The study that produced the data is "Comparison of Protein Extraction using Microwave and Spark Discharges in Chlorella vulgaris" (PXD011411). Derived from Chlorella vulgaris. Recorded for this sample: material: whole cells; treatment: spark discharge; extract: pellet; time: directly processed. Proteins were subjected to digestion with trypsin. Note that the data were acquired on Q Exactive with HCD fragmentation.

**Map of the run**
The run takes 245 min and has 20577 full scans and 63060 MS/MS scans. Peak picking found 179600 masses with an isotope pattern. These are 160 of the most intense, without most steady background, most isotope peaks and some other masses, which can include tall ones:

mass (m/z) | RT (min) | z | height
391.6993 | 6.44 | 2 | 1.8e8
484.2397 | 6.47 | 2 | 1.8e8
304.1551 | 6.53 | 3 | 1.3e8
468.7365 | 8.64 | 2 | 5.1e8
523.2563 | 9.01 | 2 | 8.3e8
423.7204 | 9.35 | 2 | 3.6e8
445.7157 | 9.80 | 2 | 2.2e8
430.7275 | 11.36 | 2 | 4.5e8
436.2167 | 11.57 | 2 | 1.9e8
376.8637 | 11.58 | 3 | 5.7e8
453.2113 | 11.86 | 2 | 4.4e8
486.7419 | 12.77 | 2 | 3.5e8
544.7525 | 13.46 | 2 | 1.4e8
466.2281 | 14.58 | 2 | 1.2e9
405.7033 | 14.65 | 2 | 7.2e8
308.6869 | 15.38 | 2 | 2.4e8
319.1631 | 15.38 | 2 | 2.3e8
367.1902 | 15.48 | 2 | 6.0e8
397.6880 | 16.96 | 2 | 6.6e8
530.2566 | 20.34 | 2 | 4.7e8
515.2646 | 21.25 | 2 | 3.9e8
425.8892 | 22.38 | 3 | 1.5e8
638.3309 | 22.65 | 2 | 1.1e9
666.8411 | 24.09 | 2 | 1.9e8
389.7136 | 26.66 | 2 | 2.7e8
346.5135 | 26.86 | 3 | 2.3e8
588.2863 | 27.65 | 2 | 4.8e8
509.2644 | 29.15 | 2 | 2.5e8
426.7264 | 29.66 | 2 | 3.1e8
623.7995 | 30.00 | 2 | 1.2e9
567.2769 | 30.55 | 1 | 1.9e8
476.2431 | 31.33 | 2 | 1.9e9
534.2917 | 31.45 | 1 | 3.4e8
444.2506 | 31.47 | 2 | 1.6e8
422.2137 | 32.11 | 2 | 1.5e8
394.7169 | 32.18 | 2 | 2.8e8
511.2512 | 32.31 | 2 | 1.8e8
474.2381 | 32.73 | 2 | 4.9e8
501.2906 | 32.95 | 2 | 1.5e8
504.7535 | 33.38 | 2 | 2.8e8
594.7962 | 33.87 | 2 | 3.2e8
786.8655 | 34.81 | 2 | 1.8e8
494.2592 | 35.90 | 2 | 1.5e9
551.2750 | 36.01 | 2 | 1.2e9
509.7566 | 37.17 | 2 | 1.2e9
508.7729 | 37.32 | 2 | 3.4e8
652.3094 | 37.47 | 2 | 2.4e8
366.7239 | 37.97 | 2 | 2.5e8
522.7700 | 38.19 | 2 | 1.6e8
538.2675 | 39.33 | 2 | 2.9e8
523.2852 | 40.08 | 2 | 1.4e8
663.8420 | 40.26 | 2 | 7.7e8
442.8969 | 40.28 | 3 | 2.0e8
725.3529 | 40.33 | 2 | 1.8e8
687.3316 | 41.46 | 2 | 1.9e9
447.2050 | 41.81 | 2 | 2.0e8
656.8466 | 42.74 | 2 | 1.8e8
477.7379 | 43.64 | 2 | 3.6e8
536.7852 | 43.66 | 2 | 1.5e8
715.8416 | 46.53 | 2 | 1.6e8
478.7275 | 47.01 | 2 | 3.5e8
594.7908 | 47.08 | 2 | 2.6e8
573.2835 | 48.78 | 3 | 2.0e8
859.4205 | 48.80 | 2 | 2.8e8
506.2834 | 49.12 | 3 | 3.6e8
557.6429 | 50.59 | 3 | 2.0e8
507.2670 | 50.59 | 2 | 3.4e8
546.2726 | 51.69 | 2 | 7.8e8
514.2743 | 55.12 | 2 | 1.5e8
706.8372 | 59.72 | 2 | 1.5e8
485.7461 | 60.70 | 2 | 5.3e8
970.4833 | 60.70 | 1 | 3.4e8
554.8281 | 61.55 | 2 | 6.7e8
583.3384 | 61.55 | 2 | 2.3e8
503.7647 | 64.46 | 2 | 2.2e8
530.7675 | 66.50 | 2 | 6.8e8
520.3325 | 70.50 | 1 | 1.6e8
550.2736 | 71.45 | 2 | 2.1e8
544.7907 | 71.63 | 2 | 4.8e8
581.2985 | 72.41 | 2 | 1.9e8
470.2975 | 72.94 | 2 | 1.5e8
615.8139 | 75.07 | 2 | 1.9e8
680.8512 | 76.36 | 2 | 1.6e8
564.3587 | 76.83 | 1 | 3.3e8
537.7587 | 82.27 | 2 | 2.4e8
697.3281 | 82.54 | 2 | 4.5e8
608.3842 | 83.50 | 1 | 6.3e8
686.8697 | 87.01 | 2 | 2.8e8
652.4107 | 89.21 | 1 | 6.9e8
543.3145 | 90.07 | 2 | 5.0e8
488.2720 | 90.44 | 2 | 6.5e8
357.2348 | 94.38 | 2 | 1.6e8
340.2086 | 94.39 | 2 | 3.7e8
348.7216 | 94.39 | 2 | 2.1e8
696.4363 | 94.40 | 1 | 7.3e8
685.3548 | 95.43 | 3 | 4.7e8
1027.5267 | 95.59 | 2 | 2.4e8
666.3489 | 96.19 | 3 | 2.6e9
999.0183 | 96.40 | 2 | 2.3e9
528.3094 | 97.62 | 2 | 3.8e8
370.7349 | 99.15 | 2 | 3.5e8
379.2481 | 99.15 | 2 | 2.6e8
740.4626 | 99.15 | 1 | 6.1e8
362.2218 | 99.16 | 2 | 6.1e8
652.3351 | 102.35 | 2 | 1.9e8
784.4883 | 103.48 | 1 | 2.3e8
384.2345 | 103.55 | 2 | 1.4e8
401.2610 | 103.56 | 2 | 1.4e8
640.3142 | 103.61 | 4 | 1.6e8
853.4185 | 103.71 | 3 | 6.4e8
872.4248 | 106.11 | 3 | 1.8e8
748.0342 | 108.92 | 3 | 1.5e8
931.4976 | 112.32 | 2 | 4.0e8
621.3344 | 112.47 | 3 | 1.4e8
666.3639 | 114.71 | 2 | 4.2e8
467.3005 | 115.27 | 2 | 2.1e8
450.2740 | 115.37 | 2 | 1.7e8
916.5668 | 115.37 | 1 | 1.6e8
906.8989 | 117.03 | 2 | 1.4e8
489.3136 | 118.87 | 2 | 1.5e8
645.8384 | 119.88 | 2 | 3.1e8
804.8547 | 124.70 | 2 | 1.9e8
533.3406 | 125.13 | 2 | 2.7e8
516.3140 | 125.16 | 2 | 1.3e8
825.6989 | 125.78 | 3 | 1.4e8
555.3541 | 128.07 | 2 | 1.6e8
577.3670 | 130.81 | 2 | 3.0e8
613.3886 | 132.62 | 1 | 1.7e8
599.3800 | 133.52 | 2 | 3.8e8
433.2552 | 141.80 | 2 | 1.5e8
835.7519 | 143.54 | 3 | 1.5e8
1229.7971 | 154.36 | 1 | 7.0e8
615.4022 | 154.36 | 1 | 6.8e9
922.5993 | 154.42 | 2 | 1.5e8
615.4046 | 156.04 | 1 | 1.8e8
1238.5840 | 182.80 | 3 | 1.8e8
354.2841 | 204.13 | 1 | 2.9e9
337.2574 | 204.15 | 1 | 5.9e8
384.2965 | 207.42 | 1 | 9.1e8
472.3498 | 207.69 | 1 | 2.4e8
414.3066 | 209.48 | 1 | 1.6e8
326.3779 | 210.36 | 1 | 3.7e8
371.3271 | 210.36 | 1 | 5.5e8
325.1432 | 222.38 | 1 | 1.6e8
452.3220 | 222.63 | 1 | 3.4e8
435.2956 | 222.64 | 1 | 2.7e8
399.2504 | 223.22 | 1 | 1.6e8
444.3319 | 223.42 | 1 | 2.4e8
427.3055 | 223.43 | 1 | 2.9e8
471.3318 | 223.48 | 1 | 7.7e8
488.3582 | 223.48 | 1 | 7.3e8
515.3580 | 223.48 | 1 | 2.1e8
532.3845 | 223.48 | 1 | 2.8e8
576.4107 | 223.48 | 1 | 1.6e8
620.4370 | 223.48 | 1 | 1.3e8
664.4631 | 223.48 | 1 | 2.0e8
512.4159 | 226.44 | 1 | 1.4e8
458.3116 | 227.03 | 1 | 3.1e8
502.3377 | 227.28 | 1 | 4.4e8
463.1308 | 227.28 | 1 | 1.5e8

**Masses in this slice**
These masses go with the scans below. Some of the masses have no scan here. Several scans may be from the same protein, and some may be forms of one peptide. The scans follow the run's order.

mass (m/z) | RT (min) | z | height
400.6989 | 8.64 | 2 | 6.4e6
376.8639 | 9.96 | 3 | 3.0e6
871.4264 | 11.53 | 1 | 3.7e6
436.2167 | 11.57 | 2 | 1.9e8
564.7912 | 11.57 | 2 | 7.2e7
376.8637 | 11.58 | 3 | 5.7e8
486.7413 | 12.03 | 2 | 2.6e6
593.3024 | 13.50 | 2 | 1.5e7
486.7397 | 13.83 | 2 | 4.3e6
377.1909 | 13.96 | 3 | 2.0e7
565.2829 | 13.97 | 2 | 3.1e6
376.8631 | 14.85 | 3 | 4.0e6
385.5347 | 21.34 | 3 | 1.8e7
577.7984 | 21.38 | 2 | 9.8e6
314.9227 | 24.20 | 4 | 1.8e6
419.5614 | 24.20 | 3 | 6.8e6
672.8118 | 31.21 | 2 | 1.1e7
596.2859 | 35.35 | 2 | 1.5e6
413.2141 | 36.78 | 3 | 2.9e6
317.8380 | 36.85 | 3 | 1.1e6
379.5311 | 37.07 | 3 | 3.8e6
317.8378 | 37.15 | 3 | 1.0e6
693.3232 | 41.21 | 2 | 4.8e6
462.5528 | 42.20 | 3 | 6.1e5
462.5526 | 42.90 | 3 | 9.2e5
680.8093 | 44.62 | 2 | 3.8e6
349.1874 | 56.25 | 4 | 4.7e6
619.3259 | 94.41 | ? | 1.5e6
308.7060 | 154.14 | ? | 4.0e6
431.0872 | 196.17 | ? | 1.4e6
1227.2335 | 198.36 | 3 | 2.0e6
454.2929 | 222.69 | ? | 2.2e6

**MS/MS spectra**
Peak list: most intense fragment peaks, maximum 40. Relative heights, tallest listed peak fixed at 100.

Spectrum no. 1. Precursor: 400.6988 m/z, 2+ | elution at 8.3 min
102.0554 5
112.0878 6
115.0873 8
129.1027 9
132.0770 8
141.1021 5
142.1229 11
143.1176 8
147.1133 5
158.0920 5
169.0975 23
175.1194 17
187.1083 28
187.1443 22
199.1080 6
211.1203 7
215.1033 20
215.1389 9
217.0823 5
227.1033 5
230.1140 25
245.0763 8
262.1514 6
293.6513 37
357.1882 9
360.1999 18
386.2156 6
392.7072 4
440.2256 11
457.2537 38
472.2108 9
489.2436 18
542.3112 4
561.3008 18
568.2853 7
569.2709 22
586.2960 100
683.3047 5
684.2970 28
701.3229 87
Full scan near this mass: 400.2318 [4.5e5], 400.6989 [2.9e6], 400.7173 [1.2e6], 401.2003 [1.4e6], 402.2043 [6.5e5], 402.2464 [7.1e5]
Peak annotations: 230.11 -> y2 | 386.22 -> y3 | 457.25 -> y4 | 586.30 -> y5 | 293.65 -> y5 2+ | 701.32 -> y6 | 215.10 -> b2 | 440.23 -> y4-NH3 | 568.29 -> y5-H2O | 569.27 -> y5-NH3 | 684.30 -> y6-NH3 | 187.11 -> a2 | 217.08 -> internal DE-CO | 245.08 -> internal DE | 357.19 -> internal EAR | 102.06 -> imm. E | 112.09 -> imm. R-NH3
Top hit: VDEARPN
Reliability: 0.99
Protein: Antifreeze protein (hiC12, Q9SLP7)

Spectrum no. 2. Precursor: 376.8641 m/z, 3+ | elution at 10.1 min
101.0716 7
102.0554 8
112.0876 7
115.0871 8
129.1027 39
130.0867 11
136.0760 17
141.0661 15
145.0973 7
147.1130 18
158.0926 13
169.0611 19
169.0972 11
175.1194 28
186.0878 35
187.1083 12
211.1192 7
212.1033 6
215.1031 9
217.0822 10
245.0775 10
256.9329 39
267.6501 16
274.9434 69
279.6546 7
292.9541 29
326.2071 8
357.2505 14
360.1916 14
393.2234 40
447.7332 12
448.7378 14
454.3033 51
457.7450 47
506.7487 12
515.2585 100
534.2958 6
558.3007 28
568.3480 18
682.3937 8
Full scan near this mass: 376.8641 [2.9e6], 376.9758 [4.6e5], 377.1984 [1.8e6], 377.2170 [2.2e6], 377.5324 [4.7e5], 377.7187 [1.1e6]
Relative to scan 1, this peptide measures about 328.19 Da heavier. Recurring here: that scan's b2. Shifted by that mass, divided by the ion's charge: scan 1's y2 to 558.30 (y5 here), y5 2+ to 457.75 (y8 2+ here).
Peak annotations: 175.12 -> y1 | 558.30 -> y5 | 279.65 -> y5 2+ | 393.22 -> y7 2+ | 457.75 -> y8 2+ | 515.26 -> y9 2+ | 215.10 -> b2 | 158.09 -> y1-NH3 | 448.74 -> y8-H2O 2+ | 506.75 -> y9-NH3 2+ | 187.11 -> a2 | 102.06 -> imm. E | 112.09 -> imm. R-NH3
Top hit: VDEARPNATR
Reliability: 0.99
Protein: Antifreeze protein (hiC12, Q9SLP7)
Probably co-isolated: ANNPPLK/2 at m/z 377.22, with 147.11 -> y1 | 186.09 -> b2 | 357.25 -> y3 | 454.30 -> y4 | 568.35 -> y5 | 682.39 -> y6

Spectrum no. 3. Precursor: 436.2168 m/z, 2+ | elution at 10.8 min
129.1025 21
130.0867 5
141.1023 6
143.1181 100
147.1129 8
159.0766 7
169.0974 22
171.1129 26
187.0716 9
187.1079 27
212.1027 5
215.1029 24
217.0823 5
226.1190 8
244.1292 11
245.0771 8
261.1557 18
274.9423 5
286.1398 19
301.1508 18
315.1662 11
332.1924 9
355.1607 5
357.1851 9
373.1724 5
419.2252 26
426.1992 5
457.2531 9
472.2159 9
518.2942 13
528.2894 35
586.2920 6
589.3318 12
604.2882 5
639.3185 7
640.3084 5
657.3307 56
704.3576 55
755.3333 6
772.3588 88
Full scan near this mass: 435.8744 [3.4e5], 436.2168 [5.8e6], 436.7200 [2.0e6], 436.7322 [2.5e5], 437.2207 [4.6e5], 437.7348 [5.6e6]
Compared with scan 1, the neutral mass is about 71.04 Da heavier. Recurring here: scan 1's b2. Shifted by that mass: that scan's y2 to 301.15 (y3 here), y3 to 457.25 (y4 here), y4 to 528.29 (y5 here), y5 to 657.33 (y6 here), y6 to 772.36 (y7 here).
Peak annotations: 301.15 -> y3 | 457.25 -> y4 | 528.29 -> y5 | 657.33 -> y6 | 772.36 -> y7 | 215.10 -> b2 | 187.07 -> y2-NH3 | 639.32 -> y6-H2O | 640.31 -> y6-NH3 | 755.33 -> y7-NH3 | 187.11 -> a2 | 212.10 -> internal PN | 217.08 -> internal DE-CO | 245.08 -> internal DE | 472.22 -> internal DEAR
Top hit: VDEARPNA
Reliability: 0.99
Protein: Antifreeze protein (hiC12, Q9SLP7)

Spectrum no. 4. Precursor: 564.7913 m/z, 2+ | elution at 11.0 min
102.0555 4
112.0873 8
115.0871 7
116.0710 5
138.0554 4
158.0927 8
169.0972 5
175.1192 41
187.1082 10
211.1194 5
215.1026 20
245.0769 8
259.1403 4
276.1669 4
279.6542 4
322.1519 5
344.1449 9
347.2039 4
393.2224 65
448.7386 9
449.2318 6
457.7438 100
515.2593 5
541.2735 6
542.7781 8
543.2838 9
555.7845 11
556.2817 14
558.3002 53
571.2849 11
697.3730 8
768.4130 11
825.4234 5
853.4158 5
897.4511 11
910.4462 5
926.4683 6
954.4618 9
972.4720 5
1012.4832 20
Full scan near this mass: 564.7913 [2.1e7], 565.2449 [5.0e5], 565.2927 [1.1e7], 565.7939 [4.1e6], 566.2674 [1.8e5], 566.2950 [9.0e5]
Same neutral mass as scan 2, in a different charge state. Recurring here: that scan's b2, y1, y5, y5 2+, y7 2+, y8 2+ and y9 2+.
Peak annotations: 175.12 -> y1 | 276.17 -> y2 | 347.20 -> y3 | 558.30 -> y5 | 279.65 -> y5 2+ | 393.22 -> y7 2+ | 457.74 -> y8 2+ | 515.26 -> y9 2+ | 215.10 -> b2 | 344.14 -> b3 | 571.28 -> b5 | 853.42 -> b8 | 954.46 -> b9 | 158.09 -> y1-NH3 | 259.14 -> y2-NH3 | 541.27 -> y5-NH3 | 697.37 -> y6-NH3 | 768.41 -> y7-NH3 | 897.45 -> y8-NH3 | 448.74 -> y8-H2O 2+ | 449.23 -> y8-NH3 2+ | 1012.48 -> y9-NH3 | 187.11 -> a2 | 825.42 -> a8 | 926.47 -> a9 | 555.78 -> precursor-H2O 2+ | 556.28 -> precursor-NH3 2+ | 245.08 -> internal DE | 102.06 -> imm. E | 112.09 -> imm. R-NH3
Top hit: VDEARPNATR
Reliability: 0.99
Protein: Antifreeze protein (hiC12, Q9SLP7)

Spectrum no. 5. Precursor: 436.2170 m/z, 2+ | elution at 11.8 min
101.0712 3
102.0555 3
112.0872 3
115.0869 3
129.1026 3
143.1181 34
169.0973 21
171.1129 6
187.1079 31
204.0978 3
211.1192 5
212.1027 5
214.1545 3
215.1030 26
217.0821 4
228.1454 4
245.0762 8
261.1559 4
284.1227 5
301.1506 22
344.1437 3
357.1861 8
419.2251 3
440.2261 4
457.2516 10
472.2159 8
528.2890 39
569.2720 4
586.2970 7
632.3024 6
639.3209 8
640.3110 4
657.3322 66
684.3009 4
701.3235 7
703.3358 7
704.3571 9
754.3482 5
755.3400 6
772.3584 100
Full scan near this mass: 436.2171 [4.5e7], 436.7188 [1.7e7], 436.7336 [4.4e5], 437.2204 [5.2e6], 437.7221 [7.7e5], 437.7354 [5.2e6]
The same precursor as scan 3. The peaks in common include scan 3's b2, y3, y4, y5, y6 and y7.
Peak annotations: 204.10 -> y2 | 301.15 -> y3 | 457.25 -> y4 | 528.29 -> y5 | 657.33 -> y6 | 772.36 -> y7 | 215.10 -> b2 | 344.14 -> b3 | 284.12 -> y3-NH3 | 440.23 -> y4-NH3 | 639.32 -> y6-H2O | 640.31 -> y6-NH3 | 754.35 -> y7-H2O | 187.11 -> a2 | 212.10 -> internal PN | 217.08 -> internal DE-CO | 228.15 -> internal AR | 245.08 -> internal DE | 357.19 -> internal EAR | 472.22 -> internal DEAR | 102.06 -> imm. E | 112.09 -> imm. R-NH3
Top hit: VDEARPNA
Reliability: 0.99
Protein: Antifreeze protein (hiC12, Q9SLP7)

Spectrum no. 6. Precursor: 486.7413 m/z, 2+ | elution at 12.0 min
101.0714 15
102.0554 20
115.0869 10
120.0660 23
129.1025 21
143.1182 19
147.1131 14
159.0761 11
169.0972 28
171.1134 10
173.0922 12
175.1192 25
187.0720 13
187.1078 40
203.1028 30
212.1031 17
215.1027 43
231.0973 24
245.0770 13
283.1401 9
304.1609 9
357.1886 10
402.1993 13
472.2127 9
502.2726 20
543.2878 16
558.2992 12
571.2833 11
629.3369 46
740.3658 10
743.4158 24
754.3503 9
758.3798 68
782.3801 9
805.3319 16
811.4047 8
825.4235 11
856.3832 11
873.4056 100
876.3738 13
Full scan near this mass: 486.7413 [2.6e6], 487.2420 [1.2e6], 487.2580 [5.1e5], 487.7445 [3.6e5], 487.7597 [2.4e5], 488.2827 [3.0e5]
Against scan 5, this peptide measures about 101.05 Da heavier. Shared peaks include that scan's b2. Moved by the same mass: scan 5's y3 to 402.20 (y4 here), y4 to 558.30 (y5 here), y5 to 629.34 (y6 here), y6 to 758.38 (y7 here), y7 to 873.41 (y8 here).
Peak annotations: 120.07 -> y1 | 402.20 -> y4 | 558.30 -> y5 | 629.34 -> y6 | 758.38 -> y7 | 873.41 -> y8 | 215.10 -> b2 | 571.28 -> b5 | 782.38 -> b7 | 102.06 -> y1-H2O | 173.09 -> y2-H2O | 740.37 -> y7-H2O | 856.38 -> y8-NH3 | 187.11 -> a2 | 543.29 -> a5 | 212.10 -> internal PN | 245.08 -> internal DE | 283.14 -> internal PNA | 357.19 -> internal EAR | 472.21 -> internal DEAR
Top hit: VDEARPNAT
Reliability: 0.99
Protein: Antifreeze protein (hiC12, Q9SLP7)

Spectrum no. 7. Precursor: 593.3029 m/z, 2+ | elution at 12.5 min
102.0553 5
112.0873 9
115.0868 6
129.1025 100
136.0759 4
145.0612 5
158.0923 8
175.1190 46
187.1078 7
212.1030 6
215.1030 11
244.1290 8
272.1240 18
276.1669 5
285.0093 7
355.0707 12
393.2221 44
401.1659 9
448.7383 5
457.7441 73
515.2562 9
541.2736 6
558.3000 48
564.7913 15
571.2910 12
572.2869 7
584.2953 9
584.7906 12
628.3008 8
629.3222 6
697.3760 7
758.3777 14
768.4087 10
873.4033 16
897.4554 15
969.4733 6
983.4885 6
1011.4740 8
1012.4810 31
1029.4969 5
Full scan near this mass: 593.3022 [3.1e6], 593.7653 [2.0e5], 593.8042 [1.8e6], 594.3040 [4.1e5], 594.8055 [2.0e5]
Against scan 2, the neutral mass is about 57.02 Da heavier. The peaks in common include scan 2's y1, y5, y7 2+, y8 2+ and y9 2+. Shifted by that mass: scan 2's b2 to 272.12.
Peak annotations: 175.12 -> y1 | 276.17 -> y2 | 558.30 -> y5 | 393.22 -> y7 2+ | 457.74 -> y8 2+ | 1029.50 -> y9 | 515.26 -> y9 2+ | 272.12 -> b2 | 401.17 -> b3 | 628.30 -> b5 | 1011.47 -> b9 | 158.09 -> y1-NH3 | 541.27 -> y5-NH3 | 697.38 -> y6-NH3 | 768.41 -> y7-NH3 | 897.46 -> y8-NH3 | 448.74 -> y8-H2O 2+ | 1012.48 -> y9-NH3 | 129.10 -> a1 | 244.13 -> a2 | 983.49 -> a9 | 584.30 -> precursor-H2O 2+ | 584.79 -> precursor-NH3 2+ | 212.10 -> internal PN | 102.06 -> imm. E | 112.09 -> imm. R-NH3
Top hit: (cam)-VDEARPNATR
Reliability: 0.90
Protein: Antifreeze protein (hiC12, Q9SLP7)

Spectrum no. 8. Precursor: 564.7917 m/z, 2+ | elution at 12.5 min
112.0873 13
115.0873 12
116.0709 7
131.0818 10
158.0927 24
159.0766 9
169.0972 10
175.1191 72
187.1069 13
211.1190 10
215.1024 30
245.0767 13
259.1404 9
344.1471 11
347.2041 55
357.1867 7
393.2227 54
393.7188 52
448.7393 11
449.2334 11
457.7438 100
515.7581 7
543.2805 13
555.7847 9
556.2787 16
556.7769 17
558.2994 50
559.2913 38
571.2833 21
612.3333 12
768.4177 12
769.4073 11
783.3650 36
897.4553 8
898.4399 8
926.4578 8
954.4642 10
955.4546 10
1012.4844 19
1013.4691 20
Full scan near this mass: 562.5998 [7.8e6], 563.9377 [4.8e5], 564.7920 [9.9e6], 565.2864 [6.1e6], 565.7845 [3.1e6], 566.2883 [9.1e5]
The same precursor as scan 4, but 2 min later. The peaks in common include that scan's b3, b5, b9, y1, y3, y5, y7 2+ and y8 2+.
Peak annotations: 175.12 -> y1 | 347.20 -> y3 | 558.30 -> y5 | 393.22 -> y7 2+ | 457.74 -> y8 2+ | 215.10 -> b2 | 344.15 -> b3 | 571.28 -> b5 | 954.46 -> b9 | 158.09 -> y1-NH3 | 259.14 -> y2-NH3 | 768.42 -> y7-NH3 | 897.46 -> y8-NH3 | 448.74 -> y8-H2O 2+ | 449.23 -> y8-NH3 2+ | 1012.48 -> y9-NH3 | 187.11 -> a2 | 555.78 -> precursor-H2O 2+ | 556.28 -> precursor-NH3 2+ | 245.08 -> internal DE | 357.19 -> internal EAR | 112.09 -> imm. R-NH3 | 556.78 -> precursor-NH3 2+ isotope
Top hit: VDEARPNATR
Reliability: 0.99
Protein: Antifreeze protein (hiC12, Q9SLP7)

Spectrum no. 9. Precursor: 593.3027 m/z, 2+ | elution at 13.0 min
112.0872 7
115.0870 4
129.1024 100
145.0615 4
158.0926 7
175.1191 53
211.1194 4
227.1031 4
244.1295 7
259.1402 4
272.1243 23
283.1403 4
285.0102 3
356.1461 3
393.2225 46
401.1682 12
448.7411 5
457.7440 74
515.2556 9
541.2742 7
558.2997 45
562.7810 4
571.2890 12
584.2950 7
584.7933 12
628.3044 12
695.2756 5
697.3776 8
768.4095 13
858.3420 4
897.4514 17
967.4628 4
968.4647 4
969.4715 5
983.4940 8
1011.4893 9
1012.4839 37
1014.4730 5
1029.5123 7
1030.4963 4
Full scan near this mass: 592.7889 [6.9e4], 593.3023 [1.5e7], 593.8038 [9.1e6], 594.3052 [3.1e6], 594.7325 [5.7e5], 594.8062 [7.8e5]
The same precursor as scan 7. Shared peaks include scan 7's b5, b9, y1, y5, y7 2+, y8 2+, y9 and y9 2+.
Peak annotations: 175.12 -> y1 | 558.30 -> y5 | 393.22 -> y7 2+ | 457.74 -> y8 2+ | 1029.51 -> y9 | 515.26 -> y9 2+ | 272.12 -> b2 | 401.17 -> b3 | 628.30 -> b5 | 1011.49 -> b9 | 158.09 -> y1-NH3 | 259.14 -> y2-NH3 | 541.27 -> y5-NH3 | 697.38 -> y6-NH3 | 768.41 -> y7-NH3 | 897.45 -> y8-NH3 | 448.74 -> y8-H2O 2+ | 1012.48 -> y9-NH3 | 129.10 -> a1 | 244.13 -> a2 | 983.49 -> a9 | 584.30 -> precursor-H2O 2+ | 584.79 -> precursor-NH3 2+ | 283.14 -> internal PNA | 112.09 -> imm. R-NH3
Top hit: (cam)-VDEARPNATR
Reliability: 0.90
Protein: Antifreeze protein (hiC12, Q9SLP7)

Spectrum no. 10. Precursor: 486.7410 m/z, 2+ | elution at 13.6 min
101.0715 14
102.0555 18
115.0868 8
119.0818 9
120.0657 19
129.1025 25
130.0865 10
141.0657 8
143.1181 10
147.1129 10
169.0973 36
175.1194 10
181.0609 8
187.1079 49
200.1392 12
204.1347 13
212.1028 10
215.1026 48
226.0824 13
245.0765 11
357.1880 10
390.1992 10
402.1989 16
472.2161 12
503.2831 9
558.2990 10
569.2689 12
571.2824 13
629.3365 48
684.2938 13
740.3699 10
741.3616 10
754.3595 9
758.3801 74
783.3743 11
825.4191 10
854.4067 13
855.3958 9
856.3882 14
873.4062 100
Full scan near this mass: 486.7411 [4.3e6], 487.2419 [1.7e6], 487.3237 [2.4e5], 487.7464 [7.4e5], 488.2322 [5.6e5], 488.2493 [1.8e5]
The same precursor as scan 6, but 2 min later. The peaks in common include scan 6's b2, b5, y1, y4, y5, y6, y7 and y8.
Peak annotations: 120.07 -> y1 | 402.20 -> y4 | 558.30 -> y5 | 629.34 -> y6 | 758.38 -> y7 | 873.41 -> y8 | 215.10 -> b2 | 571.28 -> b5 | 102.06 -> y1-H2O | 740.37 -> y7-H2O | 855.40 -> y8-H2O | 187.11 -> a2 | 212.10 -> internal PN | 245.08 -> internal DE | 357.19 -> internal EAR | 472.22 -> internal DEAR
Top hit: VDEARPNAT
Reliability: 0.99
Protein: Antifreeze protein (hiC12, Q9SLP7)

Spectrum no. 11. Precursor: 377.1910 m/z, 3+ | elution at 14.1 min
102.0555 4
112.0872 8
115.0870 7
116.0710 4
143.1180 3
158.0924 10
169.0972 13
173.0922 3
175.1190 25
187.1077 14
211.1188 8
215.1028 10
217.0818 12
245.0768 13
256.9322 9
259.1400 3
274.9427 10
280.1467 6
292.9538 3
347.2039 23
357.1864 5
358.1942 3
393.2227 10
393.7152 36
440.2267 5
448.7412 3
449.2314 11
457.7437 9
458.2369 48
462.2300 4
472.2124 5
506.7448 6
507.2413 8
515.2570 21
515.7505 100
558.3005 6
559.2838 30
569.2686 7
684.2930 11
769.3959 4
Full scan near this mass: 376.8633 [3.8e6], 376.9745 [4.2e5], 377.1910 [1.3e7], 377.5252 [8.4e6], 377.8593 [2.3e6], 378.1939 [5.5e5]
Against scan 2, the neutral mass is about 0.98 Da heavier. Shared peaks include scan 2's b2 and y1. Moved by the same mass, divided by the ion's charge: scan 2's y5 to 559.28, y5 2+ to 280.15, y7 2+ to 393.72, y8 2+ to 458.24, y9 2+ to 515.75.
Peak annotations: 175.12 -> y1 | 347.20 -> y3 | 462.23 -> y4 | 559.28 -> y5 | 280.15 -> y5 2+ | 358.19 -> y6 2+ | 393.72 -> y7 2+ | 458.24 -> y8 2+ | 515.75 -> y9 2+ | 215.10 -> b2 | 158.09 -> y1-NH3 | 259.14 -> y2-NH3 | 769.40 -> y7-NH3 | 449.23 -> y8-H2O 2+ | 506.74 -> y9-H2O 2+ | 507.24 -> y9-NH3 2+ | 187.11 -> a2 | 173.09 -> internal AT | 217.08 -> internal DE-CO | 245.08 -> internal DE | 357.19 -> internal EAR | 440.23 -> internal ARPN(deam) | 472.21 -> internal DEAR | 102.06 -> imm. E | 112.09 -> imm. R-NH3
Top hit: VDEARPN(deam)ATR
Reliability: 0.99
Protein: Antifreeze protein (hiC12, Q9SLP7)

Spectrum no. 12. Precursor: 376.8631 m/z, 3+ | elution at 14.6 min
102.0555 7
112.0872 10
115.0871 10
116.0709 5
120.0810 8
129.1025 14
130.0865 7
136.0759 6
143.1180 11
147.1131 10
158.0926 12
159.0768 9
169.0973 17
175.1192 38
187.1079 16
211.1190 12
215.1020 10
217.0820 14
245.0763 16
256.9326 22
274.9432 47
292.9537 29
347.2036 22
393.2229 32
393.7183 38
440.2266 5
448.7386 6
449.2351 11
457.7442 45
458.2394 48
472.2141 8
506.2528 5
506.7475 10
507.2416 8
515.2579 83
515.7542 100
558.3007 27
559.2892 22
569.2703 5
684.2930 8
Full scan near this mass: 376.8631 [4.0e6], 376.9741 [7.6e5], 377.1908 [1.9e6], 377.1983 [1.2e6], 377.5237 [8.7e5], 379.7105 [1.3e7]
The same neutral mass as scan 4, in a different charge state, but 4 min later. Recurring here: that scan's b2, y1, y3, y5, y7 2+, y8 2+ and y9 2+.
Peak annotations: 175.12 -> y1 | 347.20 -> y3 | 558.30 -> y5 | 393.22 -> y7 2+ | 457.74 -> y8 2+ | 515.26 -> y9 2+ | 215.10 -> b2 | 158.09 -> y1-NH3 | 448.74 -> y8-H2O 2+ | 449.24 -> y8-NH3 2+ | 506.25 -> y9-H2O 2+ | 506.75 -> y9-NH3 2+ | 187.11 -> a2 | 472.21 -> internal DEAR | 102.06 -> imm. E | 112.09 -> imm. R-NH3
Top hit: VDEARPNATR
Reliability: 0.99
Protein: Antifreeze protein (hiC12, Q9SLP7)

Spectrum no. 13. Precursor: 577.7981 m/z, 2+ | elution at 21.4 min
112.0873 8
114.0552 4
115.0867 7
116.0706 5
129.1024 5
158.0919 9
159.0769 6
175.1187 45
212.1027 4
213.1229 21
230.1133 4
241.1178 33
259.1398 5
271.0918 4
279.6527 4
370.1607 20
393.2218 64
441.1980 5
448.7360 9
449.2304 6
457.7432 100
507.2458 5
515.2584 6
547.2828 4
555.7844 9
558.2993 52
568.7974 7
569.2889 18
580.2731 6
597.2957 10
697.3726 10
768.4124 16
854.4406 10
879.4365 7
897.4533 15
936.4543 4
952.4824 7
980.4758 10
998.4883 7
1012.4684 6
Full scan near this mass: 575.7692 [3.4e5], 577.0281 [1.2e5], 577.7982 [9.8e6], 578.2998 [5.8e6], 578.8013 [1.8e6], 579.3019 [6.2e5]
Relative to scan 2, this peptide measures about 26.01 Da heavier. The peaks in common include that scan's y1, y5, y5 2+, y7 2+, y8 2+ and y9 2+. Shifted by that mass: that scan's b2 to 241.12.
Peak annotations: 175.12 -> y1 | 558.30 -> y5 | 279.65 -> y5 2+ | 393.22 -> y7 2+ | 457.74 -> y8 2+ | 515.26 -> y9 2+ | 241.12 -> b2 | 370.16 -> b3 | 441.20 -> b4 | 597.30 -> b5 | 879.44 -> b8 | 980.48 -> b9 | 158.09 -> y1-NH3 | 259.14 -> y2-NH3 | 697.37 -> y6-NH3 | 768.41 -> y7-NH3 | 897.45 -> y8-NH3 | 448.74 -> y8-H2O 2+ | 449.23 -> y8-NH3 2+ | 580.27 -> b5-NH3 | 213.12 -> a2 | 952.48 -> a9 | 568.80 -> precursor-H2O 2+ | 569.29 -> precursor-NH3 2+ | 212.10 -> internal PN | 112.09 -> imm. R-NH3
Top hit: (+26)-VDEARPNATR
Reliability: 0.90
Protein: Antifreeze protein (hiC12, Q9SLP7)

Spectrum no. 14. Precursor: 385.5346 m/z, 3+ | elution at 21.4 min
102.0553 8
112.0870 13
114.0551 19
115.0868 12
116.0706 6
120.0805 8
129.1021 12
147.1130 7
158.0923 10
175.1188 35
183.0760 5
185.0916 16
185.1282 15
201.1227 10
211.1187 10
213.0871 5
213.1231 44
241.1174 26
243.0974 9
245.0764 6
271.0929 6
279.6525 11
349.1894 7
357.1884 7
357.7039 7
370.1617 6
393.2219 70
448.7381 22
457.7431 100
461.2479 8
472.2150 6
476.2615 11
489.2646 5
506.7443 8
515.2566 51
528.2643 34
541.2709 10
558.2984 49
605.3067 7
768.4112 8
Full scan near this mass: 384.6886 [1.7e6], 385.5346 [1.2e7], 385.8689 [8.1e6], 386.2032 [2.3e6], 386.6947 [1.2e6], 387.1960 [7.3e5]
Same neutral mass as scan 13, at another charge and at about the same time. The peaks in common include scan 13's b2, b3, y1, y5, y5 2+, y7 2+, y8 2+ and y9 2+.
Peak annotations: 175.12 -> y1 | 461.25 -> y4 | 558.30 -> y5 | 279.65 -> y5 2+ | 357.70 -> y6 2+ | 393.22 -> y7 2+ | 457.74 -> y8 2+ | 515.26 -> y9 2+ | 241.12 -> b2 | 370.16 -> b3 | 158.09 -> y1-NH3 | 541.27 -> y5-NH3 | 349.19 -> y6-NH3 2+ | 768.41 -> y7-NH3 | 448.74 -> y8-H2O 2+ | 506.74 -> y9-NH3 2+ | 213.12 -> a2 | 245.08 -> internal DE | 357.19 -> internal EAR | 472.22 -> internal DEAR | 102.06 -> imm. E | 112.09 -> imm. R-NH3
Top hit: (+26)-VDEARPNATR
Reliability: 0.85
Protein: Antifreeze protein (hiC12, Q9SLP7)

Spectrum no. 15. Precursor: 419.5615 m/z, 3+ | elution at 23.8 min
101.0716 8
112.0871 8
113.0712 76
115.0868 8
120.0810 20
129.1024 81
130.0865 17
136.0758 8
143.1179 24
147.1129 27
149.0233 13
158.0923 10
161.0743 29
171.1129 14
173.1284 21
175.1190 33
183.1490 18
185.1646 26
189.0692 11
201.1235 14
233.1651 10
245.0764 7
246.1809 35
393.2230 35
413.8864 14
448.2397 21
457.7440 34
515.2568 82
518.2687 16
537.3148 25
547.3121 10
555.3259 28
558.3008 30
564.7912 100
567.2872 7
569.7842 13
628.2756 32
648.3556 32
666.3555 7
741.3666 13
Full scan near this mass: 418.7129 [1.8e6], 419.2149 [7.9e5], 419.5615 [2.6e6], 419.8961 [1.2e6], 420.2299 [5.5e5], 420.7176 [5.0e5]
Against scan 7, this peptide measures about 71.07 Da heavier. The peaks in common include that scan's y1, y5, y7 2+, y8 2+ and y9 2+.
Peak annotations: 175.12 -> y1 | 558.30 -> y5 | 393.22 -> y7 2+ | 457.74 -> y8 2+ | 515.26 -> y9 2+ | 564.79 -> y10 2+ | 158.09 -> y1-NH3 | 413.89 -> precursor-NH3 3+ | 112.09 -> imm. R-NH3
Top hit: KVDEARPNATR
Reliability: 0.99
Protein: Antifreeze protein (hiC12, Q9SLP7)

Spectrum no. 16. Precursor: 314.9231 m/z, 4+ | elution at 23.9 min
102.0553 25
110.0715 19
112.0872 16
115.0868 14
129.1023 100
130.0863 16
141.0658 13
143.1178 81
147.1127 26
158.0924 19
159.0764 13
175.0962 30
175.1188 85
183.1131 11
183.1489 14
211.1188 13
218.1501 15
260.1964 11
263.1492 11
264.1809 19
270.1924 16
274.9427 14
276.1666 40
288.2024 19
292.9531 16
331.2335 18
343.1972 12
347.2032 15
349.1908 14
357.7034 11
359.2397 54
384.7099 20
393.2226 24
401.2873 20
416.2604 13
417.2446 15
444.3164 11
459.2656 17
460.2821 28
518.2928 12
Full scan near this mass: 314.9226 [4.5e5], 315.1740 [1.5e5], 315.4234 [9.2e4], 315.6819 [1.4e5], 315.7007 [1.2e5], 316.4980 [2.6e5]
Relative to scan 7, this peptide measures about 71.07 Da heavier. Recurring here: scan 7's y1, y2 and y7 2+. Shifted by that mass: scan 7's b2 to 343.20 (b3 here).
Peak annotations: 175.12 -> y1 | 276.17 -> y2 | 347.20 -> y3 | 357.70 -> y6 2+ | 393.22 -> y7 2+ | 343.20 -> b3 | 158.09 -> y1-NH3 | 349.19 -> y6-NH3 2+ | 384.71 -> y7-NH3 2+ | 102.06 -> imm. E | 112.09 -> imm. R-NH3
Top hit: KVDEARPNATR
Reliability: 0.99
Protein: Antifreeze protein (hiC12, Q9SLP7)

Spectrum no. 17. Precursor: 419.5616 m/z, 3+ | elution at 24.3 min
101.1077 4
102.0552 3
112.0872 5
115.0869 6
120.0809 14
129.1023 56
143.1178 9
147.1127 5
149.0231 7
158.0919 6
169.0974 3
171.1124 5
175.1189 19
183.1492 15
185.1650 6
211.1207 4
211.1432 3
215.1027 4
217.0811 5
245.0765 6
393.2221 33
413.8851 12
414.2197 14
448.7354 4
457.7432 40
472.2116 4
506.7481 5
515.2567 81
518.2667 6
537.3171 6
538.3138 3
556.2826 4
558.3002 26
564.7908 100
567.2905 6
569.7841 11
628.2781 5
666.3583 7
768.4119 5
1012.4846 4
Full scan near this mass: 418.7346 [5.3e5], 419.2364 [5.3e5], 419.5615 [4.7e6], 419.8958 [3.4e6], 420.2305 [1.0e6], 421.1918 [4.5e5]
The same precursor as scan 15. Recurring here: scan 15's y1, y5, y7 2+, y8 2+, y9 2+ and y10 2+.
Peak annotations: 175.12 -> y1 | 558.30 -> y5 | 393.22 -> y7 2+ | 457.74 -> y8 2+ | 515.26 -> y9 2+ | 564.79 -> y10 2+ | 158.09 -> y1-NH3 | 768.41 -> y7-NH3 | 448.74 -> y8-H2O 2+ | 1012.48 -> y9-NH3 | 506.75 -> y9-NH3 2+ | 556.28 -> y10-NH3 2+ | 211.14 -> b2-NH3 | 101.11 -> a1 | 413.89 -> precursor-NH3 3+ | 215.10 -> internal VD | 217.08 -> internal DE-CO | 245.08 -> internal DE | 472.21 -> internal DEAR | 102.06 -> imm. E | 112.09 -> imm. R-NH3 | 414.22 -> precursor-NH3 3+ isotope
Top hit: KVDEARPNATR
Reliability: 0.99
Protein: Antifreeze protein (hiC12, Q9SLP7)

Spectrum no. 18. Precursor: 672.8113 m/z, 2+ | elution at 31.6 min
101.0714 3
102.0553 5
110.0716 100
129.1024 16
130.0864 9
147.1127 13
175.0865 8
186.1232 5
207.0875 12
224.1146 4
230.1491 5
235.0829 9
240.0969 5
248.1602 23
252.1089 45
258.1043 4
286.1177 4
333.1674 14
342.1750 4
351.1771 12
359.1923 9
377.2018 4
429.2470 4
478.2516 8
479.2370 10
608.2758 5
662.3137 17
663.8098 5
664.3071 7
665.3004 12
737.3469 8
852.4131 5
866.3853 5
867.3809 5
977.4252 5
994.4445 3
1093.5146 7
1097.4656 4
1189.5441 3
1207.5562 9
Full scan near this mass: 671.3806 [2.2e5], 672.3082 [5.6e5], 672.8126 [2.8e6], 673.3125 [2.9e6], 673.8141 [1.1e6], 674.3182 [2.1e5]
Peak annotations: 147.11 -> y1 | 248.16 -> y2 | 377.20 -> y3 | 478.25 -> y4 | 737.35 -> y6 | 866.39 -> y7 | 994.44 -> y8 | 1093.51 -> y9 | 1207.56 -> y10 | 252.11 -> b2 | 351.18 -> b3 | 479.24 -> b4 | 608.28 -> b5 | 665.30 -> b6 | 867.38 -> b7 | 1097.47 -> b9 | 129.10 -> y1-H2O | 130.09 -> y1-NH3 | 230.15 -> y2-H2O | 359.19 -> y3-H2O | 662.31 -> y5-H2O | 977.43 -> y8-NH3 | 1189.54 -> y10-H2O | 235.08 -> b2-NH3 | 333.17 -> b3-H2O | 224.11 -> a2 | 663.81 -> precursor-H2O 2+ | 342.18 -> internal NVQ | 101.07 -> imm. Q | 102.06 -> imm. E | 110.07 -> imm. H | 664.31 -> precursor-H2O 2+ isotope
Top hit: HNVQEGW(ox)TETK
Reliability: 0.90
Protein: Antifreeze protein (hiC12, Q9SLP7)

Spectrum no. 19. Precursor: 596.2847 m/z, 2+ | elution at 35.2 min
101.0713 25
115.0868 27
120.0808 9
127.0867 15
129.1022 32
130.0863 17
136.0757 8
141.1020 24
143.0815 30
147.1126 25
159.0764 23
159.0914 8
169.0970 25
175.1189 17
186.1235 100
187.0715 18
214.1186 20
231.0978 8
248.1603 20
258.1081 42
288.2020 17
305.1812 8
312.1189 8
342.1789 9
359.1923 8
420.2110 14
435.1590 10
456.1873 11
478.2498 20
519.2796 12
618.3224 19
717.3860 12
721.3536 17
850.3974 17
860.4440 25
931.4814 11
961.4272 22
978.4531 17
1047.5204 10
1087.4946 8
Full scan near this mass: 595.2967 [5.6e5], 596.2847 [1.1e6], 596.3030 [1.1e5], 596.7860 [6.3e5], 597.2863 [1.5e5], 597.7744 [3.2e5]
Compared with scan 18, the neutral mass is about 153.05 Da lighter. Shared peaks include scan 18's y1, y2 and y4.
Peak annotations: 147.11 -> y1 | 248.16 -> y2 | 478.25 -> y4 | 721.35 -> y6 | 850.40 -> y7 | 978.45 -> y8 | 214.12 -> b2 | 342.18 -> b3 | 129.10 -> y1-H2O | 130.09 -> y1-NH3 | 359.19 -> y3-H2O | 961.43 -> y8-NH3 | 186.12 -> a2 | 101.07 -> imm. Q | 159.09 -> imm. W
Top hit: NVQEGWTETK
Reliability: 0.99
Protein: Antifreeze protein (hiC12, Q9SLP7)

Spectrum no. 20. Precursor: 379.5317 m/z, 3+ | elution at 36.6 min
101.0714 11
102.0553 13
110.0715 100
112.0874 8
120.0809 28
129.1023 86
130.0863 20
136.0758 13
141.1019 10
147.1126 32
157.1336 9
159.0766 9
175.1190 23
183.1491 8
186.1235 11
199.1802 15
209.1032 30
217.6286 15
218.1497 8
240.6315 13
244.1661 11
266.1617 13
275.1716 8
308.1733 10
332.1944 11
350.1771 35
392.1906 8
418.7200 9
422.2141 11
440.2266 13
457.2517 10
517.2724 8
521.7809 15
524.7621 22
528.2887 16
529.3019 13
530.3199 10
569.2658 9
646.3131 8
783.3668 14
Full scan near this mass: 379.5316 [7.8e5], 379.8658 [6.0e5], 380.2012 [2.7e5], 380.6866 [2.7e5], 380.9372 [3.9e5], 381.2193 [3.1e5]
Peak annotations: 457.25 -> y4 | 528.29 -> y5 | 266.16 -> b2 | 240.63 -> b4 2+ | 418.72 -> b7 2+ | 440.23 -> y4-NH3 | 102.06 -> imm. E | 110.07 -> imm. H | 112.09 -> imm. R-NH3
Top hit: HKVDEARPNA
Reliability: 0.90
Protein: Antifreeze protein (hiC12, Q9SLP7)

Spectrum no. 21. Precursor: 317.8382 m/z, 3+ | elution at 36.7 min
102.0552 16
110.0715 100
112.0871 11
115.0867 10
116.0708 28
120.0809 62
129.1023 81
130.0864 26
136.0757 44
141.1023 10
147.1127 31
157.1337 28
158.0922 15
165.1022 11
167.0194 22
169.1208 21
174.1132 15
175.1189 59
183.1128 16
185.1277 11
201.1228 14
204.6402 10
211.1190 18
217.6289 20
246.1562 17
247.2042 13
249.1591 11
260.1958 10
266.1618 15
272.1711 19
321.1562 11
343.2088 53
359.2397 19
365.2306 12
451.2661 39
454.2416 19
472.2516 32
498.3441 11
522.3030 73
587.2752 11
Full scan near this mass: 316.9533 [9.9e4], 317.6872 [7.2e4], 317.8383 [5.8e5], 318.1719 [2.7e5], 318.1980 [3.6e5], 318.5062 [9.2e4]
Against scan 20, the neutral mass is about 185.08 Da lighter. Shared peaks include scan 20's b2. Shifted by that mass: scan 20's y4 to 272.17 (y2 here), y5 to 343.21 (y3 here).
Peak annotations: 116.07 -> y1 | 272.17 -> y2 | 343.21 -> y3 | 472.25 -> y4 | 587.28 -> y5 | 266.16 -> b2 | 365.23 -> b3 | 454.24 -> y4-H2O | 174.11 -> b3-H2O 2+ | 102.06 -> imm. E | 110.07 -> imm. H | 112.09 -> imm. R-NH3
Top hit: HKVDEARP
Reliability: 0.99
Protein: Antifreeze protein (hiC12, Q9SLP7)

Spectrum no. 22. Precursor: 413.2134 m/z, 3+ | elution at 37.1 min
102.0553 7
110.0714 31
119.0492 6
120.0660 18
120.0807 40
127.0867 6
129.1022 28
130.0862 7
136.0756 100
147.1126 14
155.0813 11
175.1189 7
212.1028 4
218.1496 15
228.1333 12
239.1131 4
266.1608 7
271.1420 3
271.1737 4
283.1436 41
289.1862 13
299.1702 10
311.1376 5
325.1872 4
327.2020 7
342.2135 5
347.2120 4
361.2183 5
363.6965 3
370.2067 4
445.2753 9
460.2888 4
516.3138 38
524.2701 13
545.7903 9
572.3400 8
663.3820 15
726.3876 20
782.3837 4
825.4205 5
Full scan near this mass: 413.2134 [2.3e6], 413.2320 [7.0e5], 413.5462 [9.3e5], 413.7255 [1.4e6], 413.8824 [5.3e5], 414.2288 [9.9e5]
Peak annotations: 120.07 -> y1 | 266.16 -> b2 | 524.27 -> b9 2+ | 102.06 -> y1-H2O | 271.14 -> y5-NH3 2+ | 110.07 -> imm. H
Top hit: HKVDEARPNAT
Reliability: 0.55
Protein: Antifreeze protein (hiC12, Q9SLP7), if the peptide is right

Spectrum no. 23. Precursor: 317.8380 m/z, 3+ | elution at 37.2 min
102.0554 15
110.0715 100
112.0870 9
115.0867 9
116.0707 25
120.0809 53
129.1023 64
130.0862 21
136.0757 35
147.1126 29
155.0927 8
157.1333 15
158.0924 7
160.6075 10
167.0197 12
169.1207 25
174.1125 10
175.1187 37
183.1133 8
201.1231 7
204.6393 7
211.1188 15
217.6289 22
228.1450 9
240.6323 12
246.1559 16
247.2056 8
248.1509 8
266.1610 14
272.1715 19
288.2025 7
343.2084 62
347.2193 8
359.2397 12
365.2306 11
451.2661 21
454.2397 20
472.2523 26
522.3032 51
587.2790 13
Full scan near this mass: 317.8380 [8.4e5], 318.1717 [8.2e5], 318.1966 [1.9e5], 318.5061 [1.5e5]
Same precursor as scan 21. Shared peaks include scan 21's b2, b3, y1, y2, y3, y4 and y5.
Peak annotations: 116.07 -> y1 | 272.17 -> y2 | 343.21 -> y3 | 472.25 -> y4 | 587.28 -> y5 | 266.16 -> b2 | 365.23 -> b3 | 240.63 -> b4 2+ | 454.24 -> y4-H2O | 248.15 -> b2-H2O | 347.22 -> b3-H2O | 174.11 -> b3-H2O 2+ | 102.06 -> imm. E | 110.07 -> imm. H | 112.09 -> imm. R-NH3
Top hit: HKVDEARP
Reliability: 0.99
Protein: Antifreeze protein (hiC12, Q9SLP7)

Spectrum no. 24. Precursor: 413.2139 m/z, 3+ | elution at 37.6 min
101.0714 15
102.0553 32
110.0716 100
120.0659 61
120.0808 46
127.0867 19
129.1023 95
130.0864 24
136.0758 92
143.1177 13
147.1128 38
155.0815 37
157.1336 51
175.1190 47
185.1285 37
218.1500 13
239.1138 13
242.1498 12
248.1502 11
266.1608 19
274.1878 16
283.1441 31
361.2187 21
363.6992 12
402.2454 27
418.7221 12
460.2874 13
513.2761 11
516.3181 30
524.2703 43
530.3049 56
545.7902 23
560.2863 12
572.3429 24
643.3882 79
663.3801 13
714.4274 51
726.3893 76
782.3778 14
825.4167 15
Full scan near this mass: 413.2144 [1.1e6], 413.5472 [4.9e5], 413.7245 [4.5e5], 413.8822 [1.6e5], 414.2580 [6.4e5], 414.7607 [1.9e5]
Peak annotations: 120.07 -> y1 | 266.16 -> b2 | 418.72 -> b7 2+ | 524.27 -> b9 2+ | 102.06 -> y1-H2O | 248.15 -> b2-H2O | 110.07 -> imm. H
Top hit: HKVDEARPNAT
Reliability: 0.75
Protein: Antifreeze protein (hiC12, Q9SLP7), if the peptide is right

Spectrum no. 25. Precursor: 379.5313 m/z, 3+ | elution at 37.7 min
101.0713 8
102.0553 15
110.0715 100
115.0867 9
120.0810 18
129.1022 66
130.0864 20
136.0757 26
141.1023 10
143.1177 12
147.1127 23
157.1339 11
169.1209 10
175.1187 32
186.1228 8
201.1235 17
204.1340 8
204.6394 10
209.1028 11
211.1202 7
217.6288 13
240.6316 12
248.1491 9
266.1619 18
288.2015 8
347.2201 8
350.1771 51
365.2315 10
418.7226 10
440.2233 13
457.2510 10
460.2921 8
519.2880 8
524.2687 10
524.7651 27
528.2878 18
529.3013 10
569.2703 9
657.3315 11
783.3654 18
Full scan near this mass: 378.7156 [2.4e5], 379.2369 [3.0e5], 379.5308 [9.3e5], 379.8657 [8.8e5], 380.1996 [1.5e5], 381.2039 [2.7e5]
The same precursor as scan 20. Shared peaks include scan 20's b2, b4 2+, b7 2+, y4 and y5.
Peak annotations: 457.25 -> y4 | 528.29 -> y5 | 657.33 -> y6 | 266.16 -> b2 | 365.23 -> b3 | 240.63 -> b4 2+ | 418.72 -> b7 2+ | 524.27 -> b9 2+ | 440.22 -> y4-NH3 | 248.15 -> b2-H2O | 347.22 -> b3-H2O | 102.06 -> imm. E | 110.07 -> imm. H
Top hit: HKVDEARPNA
Reliability: 0.99
Protein: Antifreeze protein (hiC12, Q9SLP7)

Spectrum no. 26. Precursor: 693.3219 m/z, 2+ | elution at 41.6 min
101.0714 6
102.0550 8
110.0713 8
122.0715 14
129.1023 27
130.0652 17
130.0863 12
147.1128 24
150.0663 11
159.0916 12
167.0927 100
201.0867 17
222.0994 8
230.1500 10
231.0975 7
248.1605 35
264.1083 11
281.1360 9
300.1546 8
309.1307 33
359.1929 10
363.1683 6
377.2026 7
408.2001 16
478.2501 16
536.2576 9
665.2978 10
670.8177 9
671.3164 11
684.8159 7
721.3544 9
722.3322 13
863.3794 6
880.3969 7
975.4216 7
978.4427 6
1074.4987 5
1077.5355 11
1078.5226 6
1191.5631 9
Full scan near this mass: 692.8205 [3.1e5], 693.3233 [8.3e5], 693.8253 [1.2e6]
Compared with scan 18, the neutral mass is about 41.02 Da heavier. Shared peaks include scan 18's y1, y2, y3 and y4.
Peak annotations: 147.11 -> y1 | 248.16 -> y2 | 377.20 -> y3 | 478.25 -> y4 | 721.35 -> y6 | 1191.56 -> y10 | 309.13 -> b2 | 408.20 -> b3 | 536.26 -> b4 | 665.30 -> b5 | 129.10 -> y1-H2O | 130.09 -> y1-NH3 | 230.15 -> y2-H2O | 359.19 -> y3-H2O | 167.09 -> a1 | 281.14 -> a2 | 684.82 -> precursor-NH3 2+ | 231.10 -> internal TE | 101.07 -> imm. Q | 102.06 -> imm. E | 110.07 -> imm. H | 159.09 -> imm. W
Top hit: (cam)-HNVQEGWTETK
Reliability: 0.75
Next best: H(cam)NVQEGWTETK, 0.10
Protein: Antifreeze protein (hiC12, Q9SLP7)

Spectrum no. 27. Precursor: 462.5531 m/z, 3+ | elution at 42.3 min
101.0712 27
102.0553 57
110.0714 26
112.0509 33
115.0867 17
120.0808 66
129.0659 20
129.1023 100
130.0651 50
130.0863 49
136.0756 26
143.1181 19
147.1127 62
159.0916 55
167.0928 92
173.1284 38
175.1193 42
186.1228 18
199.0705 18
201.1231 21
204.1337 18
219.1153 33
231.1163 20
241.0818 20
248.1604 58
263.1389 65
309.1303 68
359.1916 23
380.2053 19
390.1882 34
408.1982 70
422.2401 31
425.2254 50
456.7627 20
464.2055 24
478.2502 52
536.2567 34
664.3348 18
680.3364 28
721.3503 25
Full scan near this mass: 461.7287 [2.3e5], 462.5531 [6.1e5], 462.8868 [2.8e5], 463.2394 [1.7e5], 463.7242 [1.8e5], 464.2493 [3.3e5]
Compared with scan 18, this peptide measures about 41.03 Da heavier. Recurring here: that scan's y1, y2 and y4.
Peak annotations: 147.11 -> y1 | 248.16 -> y2 | 478.25 -> y4 | 664.33 -> y5 | 721.35 -> y6 | 309.13 -> b2 | 408.20 -> b3 | 536.26 -> b4 | 129.10 -> y1-H2O | 130.09 -> y1-NH3 | 359.19 -> y3-H2O | 231.12 -> y4-NH3 2+ | 390.19 -> b3-H2O | 167.09 -> a1 | 380.21 -> a3 | 101.07 -> imm. Q | 102.06 -> imm. E | 110.07 -> imm. H | 159.09 -> imm. W
Top hit: (cam)-HNVQEGWTETK
Reliability: 0.60
Next best: H(cam)NVQEGWTETK, 0.15
Protein: Antifreeze protein (hiC12, Q9SLP7), if the peptide is right

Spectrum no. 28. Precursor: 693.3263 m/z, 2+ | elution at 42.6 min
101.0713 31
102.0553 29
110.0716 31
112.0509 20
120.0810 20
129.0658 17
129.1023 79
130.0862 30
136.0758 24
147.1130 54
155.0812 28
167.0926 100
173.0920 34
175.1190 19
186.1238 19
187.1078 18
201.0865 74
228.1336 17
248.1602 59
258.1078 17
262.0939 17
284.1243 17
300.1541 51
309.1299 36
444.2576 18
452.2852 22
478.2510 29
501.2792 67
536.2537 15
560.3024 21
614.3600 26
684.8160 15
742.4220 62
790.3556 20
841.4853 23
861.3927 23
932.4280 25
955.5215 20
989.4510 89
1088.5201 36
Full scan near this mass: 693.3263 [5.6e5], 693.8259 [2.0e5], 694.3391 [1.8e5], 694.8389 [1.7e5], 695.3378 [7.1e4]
Peak annotations: 147.11 -> y1 | 248.16 -> y2 | 478.25 -> y4 | 309.13 -> b2 | 536.25 -> b4 | 129.10 -> y1-H2O | 130.09 -> y1-NH3 | 167.09 -> a1 | 684.82 -> precursor-NH3 2+ | 101.07 -> imm. Q | 102.06 -> imm. E | 110.07 -> imm. H
Top hit: (cam)-HNVQEGWTETK
Reliability: 0.40
Next best: H(cam)NVQEGWTETK, 0.30
Protein: Antifreeze protein (hiC12, Q9SLP7), if the peptide is right

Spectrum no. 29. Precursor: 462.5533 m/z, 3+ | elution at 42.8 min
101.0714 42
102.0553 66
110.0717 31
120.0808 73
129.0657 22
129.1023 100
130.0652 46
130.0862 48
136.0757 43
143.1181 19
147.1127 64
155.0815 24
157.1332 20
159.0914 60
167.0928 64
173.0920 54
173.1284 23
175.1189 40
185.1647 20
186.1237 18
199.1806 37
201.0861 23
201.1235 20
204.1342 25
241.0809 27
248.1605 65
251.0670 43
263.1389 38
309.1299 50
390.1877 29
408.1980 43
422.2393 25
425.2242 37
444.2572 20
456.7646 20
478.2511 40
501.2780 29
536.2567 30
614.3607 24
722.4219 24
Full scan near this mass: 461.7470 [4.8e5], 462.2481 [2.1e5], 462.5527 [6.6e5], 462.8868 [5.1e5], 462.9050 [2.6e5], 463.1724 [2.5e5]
Compared with scan 18, this peptide measures about 41.03 Da heavier. The peaks in common include that scan's y1, y2 and y4.
Peak annotations: 147.11 -> y1 | 248.16 -> y2 | 478.25 -> y4 | 309.13 -> b2 | 408.20 -> b3 | 536.26 -> b4 | 129.10 -> y1-H2O | 130.09 -> y1-NH3 | 390.19 -> b3-H2O | 167.09 -> a1 | 101.07 -> imm. Q | 102.06 -> imm. E | 110.07 -> imm. H | 159.09 -> imm. W
Top hit: (cam)-HNVQEGWTETK
Reliability: 0.60
Next best: H(cam)NVQEGWTETK, 0.15
Protein: Antifreeze protein (hiC12, Q9SLP7), if the peptide is right

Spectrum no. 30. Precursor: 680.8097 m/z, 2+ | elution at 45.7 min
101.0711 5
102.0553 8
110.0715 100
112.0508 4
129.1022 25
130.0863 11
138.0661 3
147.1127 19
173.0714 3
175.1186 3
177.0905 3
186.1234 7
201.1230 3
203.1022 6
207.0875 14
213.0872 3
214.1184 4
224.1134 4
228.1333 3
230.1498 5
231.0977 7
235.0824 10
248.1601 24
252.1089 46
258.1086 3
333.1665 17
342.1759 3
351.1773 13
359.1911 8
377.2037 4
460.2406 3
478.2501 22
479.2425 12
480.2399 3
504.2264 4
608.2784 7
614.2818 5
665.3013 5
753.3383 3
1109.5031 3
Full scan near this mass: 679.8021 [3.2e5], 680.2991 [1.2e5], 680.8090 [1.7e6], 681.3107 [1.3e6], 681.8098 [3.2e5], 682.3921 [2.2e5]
Compared with scan 18, the neutral mass is about 16.00 Da heavier. Shared peaks include that scan's b2, b3, b5, b6, y1, y2, y3 and y4. Moved by the same mass: that scan's y6 to 753.34, y9 to 1109.50.
Peak annotations: 147.11 -> y1 | 248.16 -> y2 | 377.20 -> y3 | 478.25 -> y4 | 753.34 -> y6 | 1109.50 -> y9 | 252.11 -> b2 | 351.18 -> b3 | 608.28 -> b5 | 665.30 -> b6 | 129.10 -> y1-H2O | 130.09 -> y1-NH3 | 230.15 -> y2-H2O | 359.19 -> y3-H2O | 460.24 -> y4-H2O | 235.08 -> b2-NH3 | 333.17 -> b3-H2O | 224.11 -> a2 | 186.12 -> internal NV-CO | 203.10 -> internal TE-CO | 213.09 -> internal TE-H2O | 214.12 -> internal NV | 228.13 -> internal VQ | 231.10 -> internal TE | 258.11 -> internal QE | 342.18 -> internal NVQ | 101.07 -> imm. Q | 102.06 -> imm. E | 110.07 -> imm. H
Top hit: HNVQEGW(diox)TETK
Reliability: 0.90
Protein: Antifreeze protein (hiC12, Q9SLP7)

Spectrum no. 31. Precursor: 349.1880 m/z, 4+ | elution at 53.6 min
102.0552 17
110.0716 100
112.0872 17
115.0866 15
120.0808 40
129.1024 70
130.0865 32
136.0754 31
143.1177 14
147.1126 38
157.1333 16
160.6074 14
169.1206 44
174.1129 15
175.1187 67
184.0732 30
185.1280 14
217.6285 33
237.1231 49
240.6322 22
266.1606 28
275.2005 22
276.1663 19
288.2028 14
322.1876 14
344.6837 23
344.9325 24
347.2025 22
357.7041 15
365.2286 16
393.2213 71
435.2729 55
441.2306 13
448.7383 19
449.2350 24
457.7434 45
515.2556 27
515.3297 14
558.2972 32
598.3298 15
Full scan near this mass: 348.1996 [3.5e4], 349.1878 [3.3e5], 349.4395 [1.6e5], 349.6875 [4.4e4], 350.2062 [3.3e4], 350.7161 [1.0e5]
Relative to scan 16, this peptide measures about 137.06 Da heavier. The peaks in common include scan 16's y1, y2, y3, y6 2+ and y7 2+.
Peak annotations: 175.12 -> y1 | 276.17 -> y2 | 347.20 -> y3 | 558.30 -> y5 | 357.70 -> y6 2+ | 393.22 -> y7 2+ | 457.74 -> y8 2+ | 515.26 -> y9 2+ | 266.16 -> b2 | 365.23 -> b3 | 240.63 -> b4 2+ | 448.74 -> y8-H2O 2+ | 174.11 -> b3-H2O 2+ | 344.68 -> precursor-H2O 4+ | 344.93 -> precursor-NH3 4+ | 102.06 -> imm. E | 110.07 -> imm. H | 112.09 -> imm. R-NH3
Top hit: HKVDEARPNATR
Reliability: 0.99
Protein: Antifreeze protein (hiC12, Q9SLP7)

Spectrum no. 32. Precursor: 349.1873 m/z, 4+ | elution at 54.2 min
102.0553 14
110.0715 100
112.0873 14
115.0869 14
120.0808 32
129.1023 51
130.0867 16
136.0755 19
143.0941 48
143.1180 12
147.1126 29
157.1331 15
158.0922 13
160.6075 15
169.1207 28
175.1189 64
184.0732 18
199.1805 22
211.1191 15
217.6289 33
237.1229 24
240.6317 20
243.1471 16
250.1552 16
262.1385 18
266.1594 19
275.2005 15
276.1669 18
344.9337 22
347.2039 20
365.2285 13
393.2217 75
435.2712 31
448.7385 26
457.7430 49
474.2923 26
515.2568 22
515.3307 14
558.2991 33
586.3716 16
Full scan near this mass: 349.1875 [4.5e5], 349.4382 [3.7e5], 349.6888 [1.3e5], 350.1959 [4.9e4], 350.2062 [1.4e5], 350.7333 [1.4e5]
Same precursor as scan 31. The peaks in common include scan 31's b4 2+, y1, y2, y3, y5, y7 2+, y8 2+ and y9 2+.
Peak annotations: 175.12 -> y1 | 276.17 -> y2 | 347.20 -> y3 | 558.30 -> y5 | 393.22 -> y7 2+ | 457.74 -> y8 2+ | 515.26 -> y9 2+ | 266.16 -> b2 | 365.23 -> b3 | 240.63 -> b4 2+ | 158.09 -> y1-NH3 | 448.74 -> y8-H2O 2+ | 344.93 -> precursor-NH3 4+ | 102.06 -> imm. E | 110.07 -> imm. H | 112.09 -> imm. R-NH3
Top hit: HKVDEARPNATR
Reliability: 0.99
Protein: Antifreeze protein (hiC12, Q9SLP7)

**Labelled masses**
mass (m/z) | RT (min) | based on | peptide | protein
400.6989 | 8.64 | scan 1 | VDEARPN | hiC12
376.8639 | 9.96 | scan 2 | VDEARPNATR | hiC12
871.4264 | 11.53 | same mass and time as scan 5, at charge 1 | VDEARPNA | hiC12
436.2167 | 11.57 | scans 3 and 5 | VDEARPNA | hiC12
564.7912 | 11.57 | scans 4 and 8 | VDEARPNATR | hiC12
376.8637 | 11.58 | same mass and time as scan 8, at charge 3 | VDEARPNATR | hiC12
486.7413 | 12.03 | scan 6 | VDEARPNAT | hiC12
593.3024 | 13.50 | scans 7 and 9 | (cam)-VDEARPNATR | hiC12
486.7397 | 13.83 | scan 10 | VDEARPNAT | hiC12
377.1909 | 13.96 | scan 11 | VDEARPN(deam)ATR | hiC12
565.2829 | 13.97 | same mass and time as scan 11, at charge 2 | VDEARPN(deam)ATR | hiC12
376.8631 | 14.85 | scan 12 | VDEARPNATR | hiC12
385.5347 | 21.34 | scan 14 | (+26)-VDEARPNATR | hiC12
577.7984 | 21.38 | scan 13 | (+26)-VDEARPNATR | hiC12
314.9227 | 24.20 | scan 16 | KVDEARPNATR | hiC12
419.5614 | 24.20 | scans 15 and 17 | KVDEARPNATR | hiC12
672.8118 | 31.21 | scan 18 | HNVQEGW(ox)TETK | hiC12
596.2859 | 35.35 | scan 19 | NVQEGWTETK | hiC12
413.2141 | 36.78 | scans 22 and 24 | HKVDEARPNAT (uncertain) | hiC12, if the peptide is right
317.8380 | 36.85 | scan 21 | HKVDEARP | hiC12
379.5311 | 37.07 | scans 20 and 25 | HKVDEARPNA | hiC12
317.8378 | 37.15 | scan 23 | HKVDEARP | hiC12
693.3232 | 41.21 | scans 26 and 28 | (cam)-HNVQEGWTETK (site uncertain) | hiC12
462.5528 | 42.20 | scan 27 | (cam)-HNVQEGWTETK (uncertain) | hiC12, if the peptide is right
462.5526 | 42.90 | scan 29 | (cam)-HNVQEGWTETK (uncertain) | hiC12, if the peptide is right
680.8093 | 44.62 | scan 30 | HNVQEGW(diox)TETK | hiC12
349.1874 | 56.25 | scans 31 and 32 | HKVDEARPNATR | hiC12
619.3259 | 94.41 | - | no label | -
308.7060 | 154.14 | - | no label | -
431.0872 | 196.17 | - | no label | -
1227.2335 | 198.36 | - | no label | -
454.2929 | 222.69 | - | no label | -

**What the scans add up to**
- Scans 1, 2, 3, 4, 5, 6, 7, 8, 9, 10, 11, 12, 13, 14, 15, 16, 17, 18, 19, 20, 21, 23, 25, 26, 30, 31 and 32: 10 peptides of Antifreeze protein (hiC12, Q9SLP7). These scans cover residues 82-104 of its 104 residues. Scans 22, 24, 27, 28 and 29 may belong here too.